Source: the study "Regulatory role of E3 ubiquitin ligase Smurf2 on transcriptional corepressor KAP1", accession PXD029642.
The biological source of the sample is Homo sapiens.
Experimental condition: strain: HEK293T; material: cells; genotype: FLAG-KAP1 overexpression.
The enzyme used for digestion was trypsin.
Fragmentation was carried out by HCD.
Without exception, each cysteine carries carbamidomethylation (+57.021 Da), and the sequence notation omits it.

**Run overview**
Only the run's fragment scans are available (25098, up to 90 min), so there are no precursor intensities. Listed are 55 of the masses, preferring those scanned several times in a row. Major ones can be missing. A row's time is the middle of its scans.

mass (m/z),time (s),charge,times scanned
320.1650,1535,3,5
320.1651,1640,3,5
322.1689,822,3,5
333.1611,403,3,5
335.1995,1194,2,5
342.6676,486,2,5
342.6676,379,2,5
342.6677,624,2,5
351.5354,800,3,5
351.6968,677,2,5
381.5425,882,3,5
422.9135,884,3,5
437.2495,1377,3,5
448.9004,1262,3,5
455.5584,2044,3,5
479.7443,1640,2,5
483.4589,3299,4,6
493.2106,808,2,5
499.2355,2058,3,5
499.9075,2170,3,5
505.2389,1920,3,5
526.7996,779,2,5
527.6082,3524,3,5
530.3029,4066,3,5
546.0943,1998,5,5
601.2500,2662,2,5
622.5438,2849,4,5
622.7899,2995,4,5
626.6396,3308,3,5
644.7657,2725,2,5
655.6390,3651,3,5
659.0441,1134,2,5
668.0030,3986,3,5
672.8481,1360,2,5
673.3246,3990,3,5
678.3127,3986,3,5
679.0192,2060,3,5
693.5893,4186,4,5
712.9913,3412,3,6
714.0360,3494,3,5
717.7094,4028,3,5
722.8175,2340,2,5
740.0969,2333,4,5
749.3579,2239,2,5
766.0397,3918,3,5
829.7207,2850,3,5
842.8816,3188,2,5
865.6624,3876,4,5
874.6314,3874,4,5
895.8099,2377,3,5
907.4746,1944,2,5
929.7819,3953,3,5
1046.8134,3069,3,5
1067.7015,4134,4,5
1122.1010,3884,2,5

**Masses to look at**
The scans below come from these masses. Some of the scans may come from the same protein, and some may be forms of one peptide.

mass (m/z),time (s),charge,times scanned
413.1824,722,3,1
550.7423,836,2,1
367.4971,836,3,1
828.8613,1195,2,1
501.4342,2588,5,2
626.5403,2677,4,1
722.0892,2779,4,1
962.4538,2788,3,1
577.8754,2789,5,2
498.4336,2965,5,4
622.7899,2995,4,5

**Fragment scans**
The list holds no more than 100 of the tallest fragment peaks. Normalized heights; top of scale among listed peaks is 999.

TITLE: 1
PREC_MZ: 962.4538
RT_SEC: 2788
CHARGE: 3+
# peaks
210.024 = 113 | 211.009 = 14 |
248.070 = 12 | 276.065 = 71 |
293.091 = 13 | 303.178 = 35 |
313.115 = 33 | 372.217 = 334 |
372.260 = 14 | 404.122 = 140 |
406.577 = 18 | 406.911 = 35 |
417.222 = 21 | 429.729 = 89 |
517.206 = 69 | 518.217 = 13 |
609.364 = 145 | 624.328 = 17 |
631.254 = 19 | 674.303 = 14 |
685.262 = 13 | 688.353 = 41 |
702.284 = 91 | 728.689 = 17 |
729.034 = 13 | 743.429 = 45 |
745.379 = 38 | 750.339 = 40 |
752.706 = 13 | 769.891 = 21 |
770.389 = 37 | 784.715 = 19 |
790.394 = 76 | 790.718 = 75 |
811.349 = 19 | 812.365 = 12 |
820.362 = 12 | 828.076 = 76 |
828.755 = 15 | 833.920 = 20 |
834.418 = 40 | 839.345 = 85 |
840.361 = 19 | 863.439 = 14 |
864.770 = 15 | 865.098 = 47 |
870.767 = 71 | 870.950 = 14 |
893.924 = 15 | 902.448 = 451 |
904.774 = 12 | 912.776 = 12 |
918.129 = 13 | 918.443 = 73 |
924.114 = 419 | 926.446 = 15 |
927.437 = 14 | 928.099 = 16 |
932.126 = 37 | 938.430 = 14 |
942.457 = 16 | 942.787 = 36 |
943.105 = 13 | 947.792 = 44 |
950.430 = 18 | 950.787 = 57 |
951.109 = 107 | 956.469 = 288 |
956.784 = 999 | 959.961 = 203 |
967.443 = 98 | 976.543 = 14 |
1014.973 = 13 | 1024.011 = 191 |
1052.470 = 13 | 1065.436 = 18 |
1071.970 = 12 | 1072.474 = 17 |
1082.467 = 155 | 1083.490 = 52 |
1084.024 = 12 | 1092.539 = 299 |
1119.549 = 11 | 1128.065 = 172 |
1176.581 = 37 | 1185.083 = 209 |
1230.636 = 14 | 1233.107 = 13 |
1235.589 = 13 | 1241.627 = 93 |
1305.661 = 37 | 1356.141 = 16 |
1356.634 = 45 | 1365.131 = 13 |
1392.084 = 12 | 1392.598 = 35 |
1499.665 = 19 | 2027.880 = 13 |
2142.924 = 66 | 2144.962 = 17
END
Proposed sequence: DCQLNAHKDHQYQFLEDAVRNQR
Estimated confidence: 0.99
Other contenders: nothing close
From: Transcription intermediary factor 1-beta (TRIM28, Q13263)
Interpreted peaks: 956.784 -> precursor-17(3+) | 902.448 -> y14(2+) | 924.114 -> y22(3+) | 372.217 -> y6(2+) | 1092.539 -> y17(2+) | 956.469 -> precursor-18(3+) | 1185.083 -> y19(2+) | 959.961 -> y15(2+) | 1024.011 -> y16(2+) | 1128.065 -> y18(2+) | 1082.467 -> b9 | 404.122 -> b3 | 967.443 -> b8 | 1241.627 -> y20(2+) | 702.284 -> b6 | 429.729 -> y7(2+) | 839.345 -> b7 | 276.065 -> b2 | 870.767 -> y21(3+) | 517.206 -> b4 | 2142.924 -> b17 | 1356.634 -> b22(2+) iso1 | 743.429 -> y6 | 688.353 -> y11(2+) | 770.389 -> y12(2+) iso1 | 1176.581 -> y19-17(2+) | 1305.661 -> y21(2+) | 303.178 -> y2 | 417.222 -> y3 | 769.891 -> y12(2+) | 833.920 -> y13(2+) | 811.349 -> b13-17(2+) | 631.254 -> b5 | 1065.436 -> b9-17 | 950.430 -> b8-17 | 1072.474 -> b17(2+) iso1 | 624.328 -> y10(2+) | 1356.141 -> b22(2+) | 893.924 -> y14-17(2+) | 674.303 -> b11(2+) | 1230.636 -> y10-17 | 685.262 -> b6-17 | 1233.107 -> y20-17(2+) | 2027.880 -> b16 | 248.070 -> a2 | 1084.024 -> y17-17(2+) | 1071.970 -> b17(2+) | 1119.549 -> y18-17(2+)

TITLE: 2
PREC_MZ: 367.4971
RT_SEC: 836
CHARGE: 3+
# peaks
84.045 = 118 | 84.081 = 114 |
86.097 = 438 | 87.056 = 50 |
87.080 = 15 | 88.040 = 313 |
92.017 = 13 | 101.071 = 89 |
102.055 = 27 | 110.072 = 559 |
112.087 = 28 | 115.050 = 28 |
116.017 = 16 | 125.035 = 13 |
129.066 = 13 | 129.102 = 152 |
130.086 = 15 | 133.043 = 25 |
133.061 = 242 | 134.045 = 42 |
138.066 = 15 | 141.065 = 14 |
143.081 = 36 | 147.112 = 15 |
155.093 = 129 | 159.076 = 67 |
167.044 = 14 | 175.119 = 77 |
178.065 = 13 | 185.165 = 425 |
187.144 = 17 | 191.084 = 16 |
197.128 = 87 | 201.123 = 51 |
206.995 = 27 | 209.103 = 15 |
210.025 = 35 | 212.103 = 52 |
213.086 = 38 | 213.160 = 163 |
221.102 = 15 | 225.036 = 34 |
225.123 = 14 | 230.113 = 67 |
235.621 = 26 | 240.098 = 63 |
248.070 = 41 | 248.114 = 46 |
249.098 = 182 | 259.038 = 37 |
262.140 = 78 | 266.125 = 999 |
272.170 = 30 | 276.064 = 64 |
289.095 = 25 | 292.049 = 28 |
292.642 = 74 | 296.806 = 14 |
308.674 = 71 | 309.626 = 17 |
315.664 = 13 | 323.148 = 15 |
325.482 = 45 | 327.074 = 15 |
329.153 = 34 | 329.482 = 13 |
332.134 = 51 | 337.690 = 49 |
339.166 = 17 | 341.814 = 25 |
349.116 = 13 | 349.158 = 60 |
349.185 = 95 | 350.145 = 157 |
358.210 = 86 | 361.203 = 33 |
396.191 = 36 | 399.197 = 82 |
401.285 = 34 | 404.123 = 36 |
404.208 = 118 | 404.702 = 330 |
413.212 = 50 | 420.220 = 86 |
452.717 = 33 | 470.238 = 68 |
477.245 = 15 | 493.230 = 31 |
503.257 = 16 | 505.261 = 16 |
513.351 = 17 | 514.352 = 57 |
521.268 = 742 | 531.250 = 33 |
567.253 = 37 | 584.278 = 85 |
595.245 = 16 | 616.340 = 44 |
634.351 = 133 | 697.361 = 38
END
Against scan 1, this peptide measures about 1784.87 Da lighter. Recurring here: that scan's b2 and b3. Moved by the same mass, divided by the ion's charge: that scan's y19(2+) to 292.642 (y5(2+) here), y20(2+) to 349.185 (y6(2+) here), y22(3+) to 329.153 (y8(3+) here).
Proposed sequence: DCQLNAHKD
Estimated confidence: 0.99
Other contenders: nothing close
From: Transcription intermediary factor 1-beta (TRIM28, Q13263)
Interpreted peaks: 110.072 -> imm(H) | 86.097 -> imm(L/I) | 404.702 -> y7-17(2+) | 88.040 -> a1 | 404.208 -> y7-18(2+) | 84.045 -> imm(Q-17) | 84.081 -> imm(K-17) | 349.185 -> y6(2+) | 101.071 -> imm(Q) | 584.278 -> y5 | 399.197 -> y3 | 262.140 -> y2 | 292.642 -> y5(2+) | 470.238 -> y4 | 276.064 -> b2 | 87.056 -> imm(N) | 413.212 -> y7(2+) | 134.045 -> y1 | 248.070 -> a2 | 697.361 -> y6 | 567.253 -> y5-17 | 404.123 -> b3 | 329.153 -> y8(3+) | 493.230 -> y8(2+) | 235.621 -> y4(2+) | 133.043 -> imm(C(cam)) | 323.148 -> int NAH

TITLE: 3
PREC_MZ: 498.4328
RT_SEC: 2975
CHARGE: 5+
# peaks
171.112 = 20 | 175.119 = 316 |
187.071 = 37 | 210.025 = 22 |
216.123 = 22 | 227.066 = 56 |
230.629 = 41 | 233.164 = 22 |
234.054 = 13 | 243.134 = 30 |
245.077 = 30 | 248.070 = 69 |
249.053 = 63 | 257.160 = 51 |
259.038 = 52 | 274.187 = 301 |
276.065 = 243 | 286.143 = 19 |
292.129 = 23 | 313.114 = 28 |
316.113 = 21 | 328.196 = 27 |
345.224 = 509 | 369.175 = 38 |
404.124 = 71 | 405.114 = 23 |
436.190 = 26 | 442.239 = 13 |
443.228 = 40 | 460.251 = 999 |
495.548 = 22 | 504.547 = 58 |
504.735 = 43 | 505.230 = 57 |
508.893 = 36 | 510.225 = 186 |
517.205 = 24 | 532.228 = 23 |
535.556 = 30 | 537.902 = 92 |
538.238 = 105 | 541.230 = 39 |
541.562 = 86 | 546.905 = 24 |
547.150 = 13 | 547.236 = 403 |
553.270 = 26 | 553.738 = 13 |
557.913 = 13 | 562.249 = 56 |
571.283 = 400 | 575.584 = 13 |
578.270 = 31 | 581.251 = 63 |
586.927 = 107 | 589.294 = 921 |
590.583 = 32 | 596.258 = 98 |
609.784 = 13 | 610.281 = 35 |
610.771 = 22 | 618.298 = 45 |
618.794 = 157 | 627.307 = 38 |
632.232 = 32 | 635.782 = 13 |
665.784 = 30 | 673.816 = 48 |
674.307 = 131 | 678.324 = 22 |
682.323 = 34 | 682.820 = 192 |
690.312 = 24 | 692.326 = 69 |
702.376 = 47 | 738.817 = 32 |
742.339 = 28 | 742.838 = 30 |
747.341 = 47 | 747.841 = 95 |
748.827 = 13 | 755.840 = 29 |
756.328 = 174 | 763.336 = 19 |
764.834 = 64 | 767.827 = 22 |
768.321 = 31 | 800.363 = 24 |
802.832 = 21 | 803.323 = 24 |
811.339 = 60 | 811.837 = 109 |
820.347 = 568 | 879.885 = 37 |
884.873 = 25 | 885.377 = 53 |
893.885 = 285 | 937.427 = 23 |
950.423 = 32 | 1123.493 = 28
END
Against scan 1, this peptide measures about 397.21 Da lighter. Recurring here: scan 1's b2, b3 and b4.
Proposed sequence: DCQLN[Deamidated]AHKDHQYQFLEDAVR
Estimated confidence: 0.85
Other contenders: DCQLNAHKDHQ[Deamidated]YQFLEDAVR (0.10)
From: Transcription intermediary factor 1-beta (TRIM28, Q13263)
Interpreted peaks, assuming the first: 460.251 -> y4 | 589.294 -> y5 | 820.347 -> b13(2+) | 345.224 -> y3 | 547.236 -> b13(3+) | 571.283 -> y5-18 | 175.119 -> y1 | 274.187 -> y2 | 893.885 -> b14(2+) | 276.065 -> b2 | 811.837 -> b13-17(2+) | 596.258 -> b14(3+) | 404.124 -> b3 | 248.070 -> a2 | 811.339 -> b13-18(2+) | 504.547 -> b12(3+) | 505.230 -> int FLED | 227.066 -> int ED-18 | 885.377 -> b14-17(2+) | 257.160 -> y2-17 | 702.376 -> y6 | 230.629 -> y4(2+) | 443.228 -> y4-17 | 187.071 -> int N[Deamidated]A | 632.232 -> b5 | 950.423 -> b15(2+) | 665.784 -> b11-18(2+) | 243.134 -> int LE | 245.077 -> int ED | 328.196 -> y3-17 | 884.873 -> b14-18(2+) | 517.205 -> b4 | 292.129 -> int QY | 316.113 -> int EDA | 171.112 -> int AV | 286.143 -> y5-18(2+) | 442.239 -> y4-18

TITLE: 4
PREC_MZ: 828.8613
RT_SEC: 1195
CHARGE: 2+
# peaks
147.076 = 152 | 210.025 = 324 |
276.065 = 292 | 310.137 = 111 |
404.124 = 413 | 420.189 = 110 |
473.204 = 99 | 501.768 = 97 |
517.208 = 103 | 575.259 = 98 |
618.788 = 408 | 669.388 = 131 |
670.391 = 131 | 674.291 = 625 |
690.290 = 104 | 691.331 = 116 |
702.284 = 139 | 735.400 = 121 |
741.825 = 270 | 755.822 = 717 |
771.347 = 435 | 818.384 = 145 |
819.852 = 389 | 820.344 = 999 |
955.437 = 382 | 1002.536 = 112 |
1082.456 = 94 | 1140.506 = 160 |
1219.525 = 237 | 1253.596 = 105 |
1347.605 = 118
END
Compared with scan 2, the neutral mass is about 556.24 Da heavier. Recurring here: scan 2's b2 and b3. Moved by the same mass: scan 2's y1 to 690.290 (y5 here), y2 to 818.384 (y6 here), y3 to 955.437 (y7 here), y5 to 1140.506 (y9 here), y6 to 1253.596 (y10 here).
Proposed sequence: DCQLNAHKDHQYQ
Estimated confidence: 0.99
Other contenders: nothing close
From: Transcription intermediary factor 1-beta (TRIM28, Q13263)
Interpreted peaks: 820.344 -> precursor-17(2+) | 755.822 -> b12(2+) | 674.291 -> b11(2+) | 771.347 -> y12(2+) | 404.124 -> b3 | 618.788 -> y10-17(2+) | 819.852 -> precursor-18(2+) | 955.437 -> y7 | 276.065 -> b2 | 1219.525 -> b10 | 1140.506 -> y9 | 147.076 -> y1 | 818.384 -> y6 | 702.284 -> b6 | 1347.605 -> b11 | 691.331 -> y11(2+) | 310.137 -> y2 | 420.189 -> y3-18 | 1253.596 -> y10 | 690.290 -> y5 | 517.208 -> b4 | 575.259 -> y4 | 1082.456 -> b9

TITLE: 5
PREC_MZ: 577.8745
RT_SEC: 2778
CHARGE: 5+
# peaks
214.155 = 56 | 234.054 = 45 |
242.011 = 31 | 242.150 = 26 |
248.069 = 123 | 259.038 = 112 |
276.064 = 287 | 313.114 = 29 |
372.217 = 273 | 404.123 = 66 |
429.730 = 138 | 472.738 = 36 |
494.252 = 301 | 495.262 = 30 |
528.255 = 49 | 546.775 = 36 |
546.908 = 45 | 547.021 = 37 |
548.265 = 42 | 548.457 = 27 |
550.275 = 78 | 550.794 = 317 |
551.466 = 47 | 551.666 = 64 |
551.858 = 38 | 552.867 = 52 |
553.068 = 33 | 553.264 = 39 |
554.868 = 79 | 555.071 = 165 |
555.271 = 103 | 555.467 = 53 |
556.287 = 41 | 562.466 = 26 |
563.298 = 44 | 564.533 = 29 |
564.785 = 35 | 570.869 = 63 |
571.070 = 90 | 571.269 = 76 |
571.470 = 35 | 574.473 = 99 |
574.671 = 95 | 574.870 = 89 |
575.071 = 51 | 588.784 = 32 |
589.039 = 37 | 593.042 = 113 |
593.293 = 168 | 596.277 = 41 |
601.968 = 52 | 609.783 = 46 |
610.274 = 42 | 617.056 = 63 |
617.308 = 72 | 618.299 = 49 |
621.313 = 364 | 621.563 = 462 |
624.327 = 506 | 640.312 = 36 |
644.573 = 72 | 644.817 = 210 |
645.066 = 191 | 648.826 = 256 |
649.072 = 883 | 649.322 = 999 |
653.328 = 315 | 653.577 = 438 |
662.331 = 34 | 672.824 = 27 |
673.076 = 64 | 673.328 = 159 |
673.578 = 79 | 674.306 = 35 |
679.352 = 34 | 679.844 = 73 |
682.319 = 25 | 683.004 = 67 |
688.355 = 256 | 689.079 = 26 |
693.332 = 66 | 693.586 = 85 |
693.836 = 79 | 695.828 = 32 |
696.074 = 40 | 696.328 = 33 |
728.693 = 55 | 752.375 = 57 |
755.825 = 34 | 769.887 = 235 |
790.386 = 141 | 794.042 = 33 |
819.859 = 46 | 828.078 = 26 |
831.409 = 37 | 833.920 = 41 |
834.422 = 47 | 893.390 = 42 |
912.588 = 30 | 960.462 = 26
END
The same neutral mass as scan 1, in a different charge state and at about the same time. Shared peaks include scan 1's b2, b3, y6(2+), y7(2+), y10(2+), y11(2+), y12(2+) and y13(2+).
Proposed sequence: DCQLNAHKDHQYQFLEDAVRNQR
Estimated confidence: 0.99
Other contenders: nothing close
From: Transcription intermediary factor 1-beta (TRIM28, Q13263)
Interpreted peaks: 624.327 -> y10(2+) | 550.794 -> y9(2+) | 494.252 -> y8(2+) | 276.064 -> b2 | 372.217 -> y6(2+) | 688.355 -> y11(2+) | 769.887 -> y12(2+) | 555.071 -> y22(5+) iso1 | 790.386 -> y19(3+) | 429.730 -> y7(2+) | 248.069 -> a2 | 555.271 -> y22(5+) iso2 | 574.473 -> precursor-17(5+) | 574.671 -> precursor-17(5+) iso1 | 574.870 -> precursor-17(5+) iso2 | 554.868 -> y22(5+) | 679.844 -> y11-17(2+) | 683.004 -> y16(3+) | 404.123 -> b3 | 752.375 -> y18(3+) | 728.693 -> y17(3+) | 555.467 -> y22(5+) iso3 | 601.968 -> y14(3+) | 575.071 -> precursor-17(5+) iso3 | 834.422 -> y13(2+) iso1 | 819.859 -> b13(2+) | 546.908 -> b13(3+) | 893.390 -> b14(2+) | 610.274 -> b10(2+) | 833.920 -> y13(2+) | 556.287 -> y13(3+) | 640.312 -> y15(3+) | 679.352 -> y11-18(2+) | 755.825 -> b12(2+) | 828.078 -> y20(3+)

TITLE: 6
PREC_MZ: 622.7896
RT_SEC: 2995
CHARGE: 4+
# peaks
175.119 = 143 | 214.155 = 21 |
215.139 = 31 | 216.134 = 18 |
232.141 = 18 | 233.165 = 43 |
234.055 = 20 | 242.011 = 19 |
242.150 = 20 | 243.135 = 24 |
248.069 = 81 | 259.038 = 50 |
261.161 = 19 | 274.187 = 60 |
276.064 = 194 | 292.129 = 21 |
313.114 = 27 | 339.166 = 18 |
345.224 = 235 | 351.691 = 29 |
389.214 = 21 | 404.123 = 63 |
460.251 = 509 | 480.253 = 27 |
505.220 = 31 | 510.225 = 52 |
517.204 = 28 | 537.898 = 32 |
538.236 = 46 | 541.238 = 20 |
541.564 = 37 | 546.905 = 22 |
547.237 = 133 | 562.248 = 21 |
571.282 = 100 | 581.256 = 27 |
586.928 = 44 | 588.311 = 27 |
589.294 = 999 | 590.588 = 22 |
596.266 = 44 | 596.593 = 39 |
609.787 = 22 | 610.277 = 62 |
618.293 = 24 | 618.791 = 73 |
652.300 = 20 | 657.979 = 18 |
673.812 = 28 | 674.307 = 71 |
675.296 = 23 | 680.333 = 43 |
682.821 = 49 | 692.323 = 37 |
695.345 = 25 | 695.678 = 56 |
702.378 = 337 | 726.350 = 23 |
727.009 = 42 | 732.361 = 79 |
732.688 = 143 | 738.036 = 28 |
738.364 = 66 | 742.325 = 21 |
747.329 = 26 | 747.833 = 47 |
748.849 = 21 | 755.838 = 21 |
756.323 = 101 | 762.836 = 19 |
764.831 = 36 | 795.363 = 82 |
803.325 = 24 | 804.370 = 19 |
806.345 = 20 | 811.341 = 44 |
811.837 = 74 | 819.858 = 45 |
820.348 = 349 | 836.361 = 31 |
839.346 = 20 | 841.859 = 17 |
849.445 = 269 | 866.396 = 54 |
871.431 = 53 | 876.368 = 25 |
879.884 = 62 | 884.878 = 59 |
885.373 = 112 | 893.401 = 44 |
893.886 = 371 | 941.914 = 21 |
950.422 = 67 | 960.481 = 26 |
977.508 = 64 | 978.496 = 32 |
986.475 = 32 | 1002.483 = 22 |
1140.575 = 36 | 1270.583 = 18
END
Same neutral mass as scan 3, in a different charge state and at about the same time. A modification may sit on another residue here, which would move the fragments between the two sites. The peaks in common include scan 3's b14(3+), b15(2+), y1, y2, y3, y4, y5 and y6.
Proposed sequence: DCQLNAHKDHQ[Deamidated]YQFLEDAVR
Estimated confidence: 0.75
Other contenders: DCQLN[Deamidated]AHKDHQYQFLEDAVR (0.15)
From: Transcription intermediary factor 1-beta (TRIM28, Q13263)
Interpreted peaks, assuming the first: 589.294 -> y5 | 460.251 -> y4 | 893.886 -> b14(2+) | 820.348 -> b13(2+) | 702.378 -> y6 | 849.445 -> y7 | 345.224 -> y3 | 276.064 -> b2 | 175.119 -> y1 | 547.237 -> b13(3+) | 885.373 -> b14-17(2+) | 756.323 -> b12(2+) | 571.282 -> y5-18 | 248.069 -> a2 | 811.837 -> b13-17(2+) | 950.422 -> b15(2+) | 738.364 -> y18(3+) | 977.508 -> y8 | 404.123 -> b3 | 610.277 -> b10(2+) | 274.187 -> y2 | 884.878 -> b14-18(2+) | 695.678 -> y17(3+) | 811.341 -> b13-18(2+) | 596.266 -> b14(3+) | 233.165 -> int FL-28 | 1140.575 -> y9 | 986.475 -> y16(2+) | 215.139 -> int LE-28 | 351.691 -> y6(2+) | 517.204 -> b4 | 480.253 -> y8-18(2+) | 960.481 -> y8-17 | 618.293 -> precursor-18(4+) | 243.135 -> int LE | 941.914 -> b15-17(2+) | 214.155 -> int QL-28 | 292.129 -> int YQ | 839.346 -> b7 | 242.150 -> int QL | 261.161 -> int FL | 657.979 -> y16(3+)

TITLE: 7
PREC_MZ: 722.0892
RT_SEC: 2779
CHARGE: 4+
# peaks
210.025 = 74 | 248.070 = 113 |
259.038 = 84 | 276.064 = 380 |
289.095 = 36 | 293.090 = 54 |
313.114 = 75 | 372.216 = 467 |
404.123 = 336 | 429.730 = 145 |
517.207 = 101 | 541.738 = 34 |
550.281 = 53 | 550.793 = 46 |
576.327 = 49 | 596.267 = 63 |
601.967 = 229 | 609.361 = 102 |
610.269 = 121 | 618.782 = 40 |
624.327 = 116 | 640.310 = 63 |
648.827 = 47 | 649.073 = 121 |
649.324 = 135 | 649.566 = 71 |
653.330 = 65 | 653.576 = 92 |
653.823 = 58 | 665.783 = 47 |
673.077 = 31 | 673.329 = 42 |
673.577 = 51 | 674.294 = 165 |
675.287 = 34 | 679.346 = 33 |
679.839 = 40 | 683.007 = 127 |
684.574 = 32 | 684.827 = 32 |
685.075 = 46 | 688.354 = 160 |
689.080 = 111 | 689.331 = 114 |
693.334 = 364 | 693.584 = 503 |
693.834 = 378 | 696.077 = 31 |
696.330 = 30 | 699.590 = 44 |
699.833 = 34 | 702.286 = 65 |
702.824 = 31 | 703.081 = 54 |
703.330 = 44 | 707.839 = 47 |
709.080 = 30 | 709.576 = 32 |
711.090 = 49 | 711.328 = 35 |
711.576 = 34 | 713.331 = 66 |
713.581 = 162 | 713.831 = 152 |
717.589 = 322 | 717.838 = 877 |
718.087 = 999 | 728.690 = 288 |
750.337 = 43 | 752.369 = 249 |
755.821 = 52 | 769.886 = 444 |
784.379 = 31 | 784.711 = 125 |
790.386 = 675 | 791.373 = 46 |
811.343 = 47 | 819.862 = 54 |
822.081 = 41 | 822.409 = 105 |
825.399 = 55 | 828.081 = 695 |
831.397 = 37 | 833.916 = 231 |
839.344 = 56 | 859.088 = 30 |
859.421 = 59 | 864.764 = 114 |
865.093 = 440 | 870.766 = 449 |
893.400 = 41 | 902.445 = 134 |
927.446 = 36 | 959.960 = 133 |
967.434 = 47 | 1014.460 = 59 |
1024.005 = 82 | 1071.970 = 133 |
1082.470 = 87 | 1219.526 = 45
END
Same neutral mass as scan 5, at another charge and at about the same time. The peaks in common include scan 5's y13(2+), y14(3+), y15(3+), y16(3+), y17(3+), y18(3+), y19(3+) and y20(3+).
Proposed sequence: DCQLNAHKDHQYQFLEDAVRNQR
Estimated confidence: 0.99
Other contenders: nothing close
From: Transcription intermediary factor 1-beta (TRIM28, Q13263)
Interpreted peaks: 718.087 -> precursor-17(4+) iso1 | 717.838 -> precursor-17(4+) | 828.081 -> y20(3+) | 790.386 -> y19(3+) | 693.584 -> y22(4+) iso1 | 372.216 -> y6(2+) | 870.766 -> y21(3+) | 769.886 -> y12(2+) | 276.064 -> b2 | 693.834 -> y22(4+) iso2 | 693.334 -> y22(4+) | 404.123 -> b3 | 717.589 -> precursor-18(4+) | 728.690 -> y17(3+) | 752.369 -> y18(3+) | 833.916 -> y13(2+) | 601.967 -> y14(3+) | 674.294 -> b11(2+) | 688.354 -> y11(2+) | 429.730 -> y7(2+) | 902.445 -> y14(2+) | 1071.970 -> b17(2+) | 959.960 -> y15(2+) | 683.007 -> y16(3+) | 610.269 -> b10(2+) | 624.327 -> y10(2+) | 248.070 -> a2 | 517.207 -> b4 | 653.576 -> y21(4+) iso1 | 1082.470 -> b9 | 1024.005 -> y16(2+) | 702.286 -> b6 | 653.330 -> y21(4+) | 640.310 -> y15(3+) | 1014.460 -> b16(2+) | 653.823 -> y21(4+) iso2 | 839.344 -> b7 | 825.399 -> y13-17(2+) | 819.862 -> b13(2+) | 755.821 -> b12(2+) | 665.783 -> b11-17(2+) | 811.343 -> b13-17(2+) | 967.434 -> b8 | 550.793 -> y9(2+) | 1219.526 -> b10 | 679.839 -> y11-17(2+) | 289.095 -> int CQ | 541.738 -> b9(2+) | 679.346 -> y11-18(2+)

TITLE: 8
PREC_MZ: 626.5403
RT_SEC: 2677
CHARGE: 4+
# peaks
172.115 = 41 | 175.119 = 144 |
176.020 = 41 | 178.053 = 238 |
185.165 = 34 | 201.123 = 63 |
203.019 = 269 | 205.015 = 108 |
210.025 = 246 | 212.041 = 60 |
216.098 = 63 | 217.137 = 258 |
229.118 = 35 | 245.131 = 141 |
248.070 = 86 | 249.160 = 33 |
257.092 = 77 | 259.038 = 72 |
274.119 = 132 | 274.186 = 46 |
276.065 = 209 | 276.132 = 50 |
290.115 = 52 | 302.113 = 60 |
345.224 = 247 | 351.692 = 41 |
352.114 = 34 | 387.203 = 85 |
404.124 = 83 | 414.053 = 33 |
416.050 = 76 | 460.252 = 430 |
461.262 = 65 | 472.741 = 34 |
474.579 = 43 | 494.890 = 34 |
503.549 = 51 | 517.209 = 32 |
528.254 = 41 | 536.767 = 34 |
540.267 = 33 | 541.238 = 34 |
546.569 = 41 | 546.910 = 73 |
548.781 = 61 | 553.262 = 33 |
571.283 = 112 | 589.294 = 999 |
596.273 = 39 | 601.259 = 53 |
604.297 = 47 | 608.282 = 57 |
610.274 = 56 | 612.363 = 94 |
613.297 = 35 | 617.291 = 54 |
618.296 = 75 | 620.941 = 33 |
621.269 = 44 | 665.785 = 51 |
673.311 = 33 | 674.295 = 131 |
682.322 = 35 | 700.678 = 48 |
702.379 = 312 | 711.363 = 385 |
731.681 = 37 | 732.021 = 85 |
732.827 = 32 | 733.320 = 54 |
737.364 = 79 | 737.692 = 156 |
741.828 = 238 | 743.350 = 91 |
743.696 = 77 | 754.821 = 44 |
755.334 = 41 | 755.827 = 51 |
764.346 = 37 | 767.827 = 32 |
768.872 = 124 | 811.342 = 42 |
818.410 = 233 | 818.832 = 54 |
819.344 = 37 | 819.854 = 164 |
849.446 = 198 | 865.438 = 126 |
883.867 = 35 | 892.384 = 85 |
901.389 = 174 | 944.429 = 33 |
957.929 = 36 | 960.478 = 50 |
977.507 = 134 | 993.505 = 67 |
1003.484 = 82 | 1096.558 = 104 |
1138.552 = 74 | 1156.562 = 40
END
Proposed sequence: no confident match

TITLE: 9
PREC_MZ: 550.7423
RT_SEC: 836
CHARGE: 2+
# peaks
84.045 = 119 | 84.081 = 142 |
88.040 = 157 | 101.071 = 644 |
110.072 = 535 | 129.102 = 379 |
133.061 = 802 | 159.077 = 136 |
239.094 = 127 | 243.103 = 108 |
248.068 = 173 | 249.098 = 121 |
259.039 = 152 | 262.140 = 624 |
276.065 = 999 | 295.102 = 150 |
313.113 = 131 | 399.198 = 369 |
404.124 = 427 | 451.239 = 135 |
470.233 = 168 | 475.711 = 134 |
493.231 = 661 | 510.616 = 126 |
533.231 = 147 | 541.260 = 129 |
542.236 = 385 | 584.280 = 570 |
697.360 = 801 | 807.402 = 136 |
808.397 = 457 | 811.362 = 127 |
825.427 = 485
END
The same neutral mass as scan 2, at another charge and at about the same time. The peaks in common include that scan's b2, b3, y2, y3, y4, y5, y6 and y8(2+).
Proposed sequence: DCQLNAHKD
Estimated confidence: 0.99
Other contenders: nothing close
From: Transcription intermediary factor 1-beta (TRIM28, Q13263)
Interpreted peaks: 276.065 -> b2 | 697.360 -> y6 | 493.231 -> y8(2+) | 101.071 -> imm(Q) | 262.140 -> y2 | 584.280 -> y5 | 110.072 -> imm(H) | 825.427 -> y7 | 808.397 -> y7-17 | 404.124 -> b3 | 542.236 -> precursor-17(2+) | 399.198 -> y3 | 248.068 -> a2 | 470.233 -> y4 | 88.040 -> a1 | 84.081 -> imm(K-17) | 807.402 -> y7-18 | 451.239 -> int NAHK | 475.711 -> b8-17(2+) | 84.045 -> imm(Q-17)

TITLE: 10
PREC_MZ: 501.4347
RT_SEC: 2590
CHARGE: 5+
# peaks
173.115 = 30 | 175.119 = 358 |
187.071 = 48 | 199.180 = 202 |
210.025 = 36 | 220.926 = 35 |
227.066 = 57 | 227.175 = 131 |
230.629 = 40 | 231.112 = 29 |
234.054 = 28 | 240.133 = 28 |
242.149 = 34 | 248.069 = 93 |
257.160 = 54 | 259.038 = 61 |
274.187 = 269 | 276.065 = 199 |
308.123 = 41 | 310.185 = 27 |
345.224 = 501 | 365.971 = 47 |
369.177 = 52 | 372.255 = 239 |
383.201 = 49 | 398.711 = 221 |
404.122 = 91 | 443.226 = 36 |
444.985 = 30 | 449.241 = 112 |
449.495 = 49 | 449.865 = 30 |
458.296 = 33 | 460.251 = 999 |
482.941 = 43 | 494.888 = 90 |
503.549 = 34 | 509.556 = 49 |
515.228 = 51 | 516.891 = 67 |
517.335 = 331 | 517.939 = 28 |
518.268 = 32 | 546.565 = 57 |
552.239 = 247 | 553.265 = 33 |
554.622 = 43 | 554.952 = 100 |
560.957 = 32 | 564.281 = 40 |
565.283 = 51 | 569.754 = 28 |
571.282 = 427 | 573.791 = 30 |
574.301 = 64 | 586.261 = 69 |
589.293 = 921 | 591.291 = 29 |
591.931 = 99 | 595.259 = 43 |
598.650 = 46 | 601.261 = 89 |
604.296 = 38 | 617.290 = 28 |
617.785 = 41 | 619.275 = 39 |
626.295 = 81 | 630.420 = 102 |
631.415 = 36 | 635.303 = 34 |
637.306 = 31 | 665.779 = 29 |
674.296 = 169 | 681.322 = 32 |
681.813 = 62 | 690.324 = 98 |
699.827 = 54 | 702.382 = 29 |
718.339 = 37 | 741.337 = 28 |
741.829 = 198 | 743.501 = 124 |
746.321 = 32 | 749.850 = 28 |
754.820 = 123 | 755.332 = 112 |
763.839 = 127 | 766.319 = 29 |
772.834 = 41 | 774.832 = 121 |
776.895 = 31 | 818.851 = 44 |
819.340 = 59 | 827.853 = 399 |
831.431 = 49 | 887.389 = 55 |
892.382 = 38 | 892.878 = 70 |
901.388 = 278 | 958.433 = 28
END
Proposed sequence: no reliable match

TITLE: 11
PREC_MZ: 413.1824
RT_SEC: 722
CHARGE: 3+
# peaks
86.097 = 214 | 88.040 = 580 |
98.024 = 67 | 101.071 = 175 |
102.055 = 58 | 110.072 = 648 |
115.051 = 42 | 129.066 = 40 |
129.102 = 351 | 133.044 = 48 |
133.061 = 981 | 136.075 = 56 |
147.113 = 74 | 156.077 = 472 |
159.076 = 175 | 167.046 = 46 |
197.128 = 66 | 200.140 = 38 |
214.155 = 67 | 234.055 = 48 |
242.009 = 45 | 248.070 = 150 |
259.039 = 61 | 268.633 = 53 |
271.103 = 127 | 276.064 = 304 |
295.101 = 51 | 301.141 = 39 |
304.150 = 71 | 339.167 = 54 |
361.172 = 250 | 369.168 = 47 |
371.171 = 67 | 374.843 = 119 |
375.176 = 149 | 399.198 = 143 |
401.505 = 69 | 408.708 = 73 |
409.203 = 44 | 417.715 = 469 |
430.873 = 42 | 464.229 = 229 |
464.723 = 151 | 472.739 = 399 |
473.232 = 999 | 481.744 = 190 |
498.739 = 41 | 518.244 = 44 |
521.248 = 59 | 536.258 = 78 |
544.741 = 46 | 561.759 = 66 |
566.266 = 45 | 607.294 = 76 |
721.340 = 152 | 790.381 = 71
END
Compared with scan 9, the neutral mass is about 137.06 Da heavier. Recurring here: that scan's b2. Shifted by that mass, divided by the ion's charge: scan 9's y2 to 399.198 (y3 here), y3 to 536.258 (y4 here), y4 to 607.294 (y5 here), y5 to 721.340 (y6 here), y8(2+) to 561.759 (y9(2+) here).
Proposed sequence: DCQLNAHKDH
Estimated confidence: 0.99
Other contenders: nothing close
From: Transcription intermediary factor 1-beta (TRIM28, Q13263)
Interpreted peaks: 473.232 -> y8-17(2+) | 110.072 -> imm(H) | 88.040 -> a1 | 156.077 -> y1 | 417.715 -> y7(2+) | 472.739 -> y8-18(2+) | 276.064 -> b2 | 361.172 -> y6(2+) | 86.097 -> imm(L/I) | 481.744 -> y8(2+) | 101.071 -> imm(Q) | 721.340 -> y6 | 248.070 -> a2 | 375.176 -> y9(3+) iso1 | 399.198 -> y3 | 271.103 -> y2 | 374.843 -> y9(3+) | 536.258 -> y4 | 607.294 -> y5 | 408.708 -> y7-18(2+) | 304.150 -> y5(2+) | 561.759 -> y9(2+) | 268.633 -> y4(2+) | 133.044 -> imm(C(cam)) | 409.203 -> y7-17(2+) | 518.244 -> y4-18

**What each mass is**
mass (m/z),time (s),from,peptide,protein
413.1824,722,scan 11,DCQLNAHKDH,TRIM28
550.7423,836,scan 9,DCQLNAHKD,TRIM28
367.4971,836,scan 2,DCQLNAHKD,TRIM28
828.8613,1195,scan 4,DCQLNAHKDHQYQ,TRIM28
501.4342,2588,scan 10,no label,-
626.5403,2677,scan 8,no label,-
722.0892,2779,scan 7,DCQLNAHKDHQYQFLEDAVRNQR,TRIM28
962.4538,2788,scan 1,DCQLNAHKDHQYQFLEDAVRNQR,TRIM28
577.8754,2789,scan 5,DCQLNAHKDHQYQFLEDAVRNQR,TRIM28
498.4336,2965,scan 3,DCQLN[Deamidated]AHKDHQYQFLEDAVR (site uncertain),TRIM28
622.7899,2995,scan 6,DCQLNAHKDHQ[Deamidated]YQFLEDAVR (site uncertain),TRIM28

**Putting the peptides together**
- Scans 1, 2, 3, 4, 5, 6, 7, 9 and 11: 5 peptides of Transcription intermediary factor 1-beta (TRIM28, Q13263). These scans cover residues 231-253 of its 835 residues.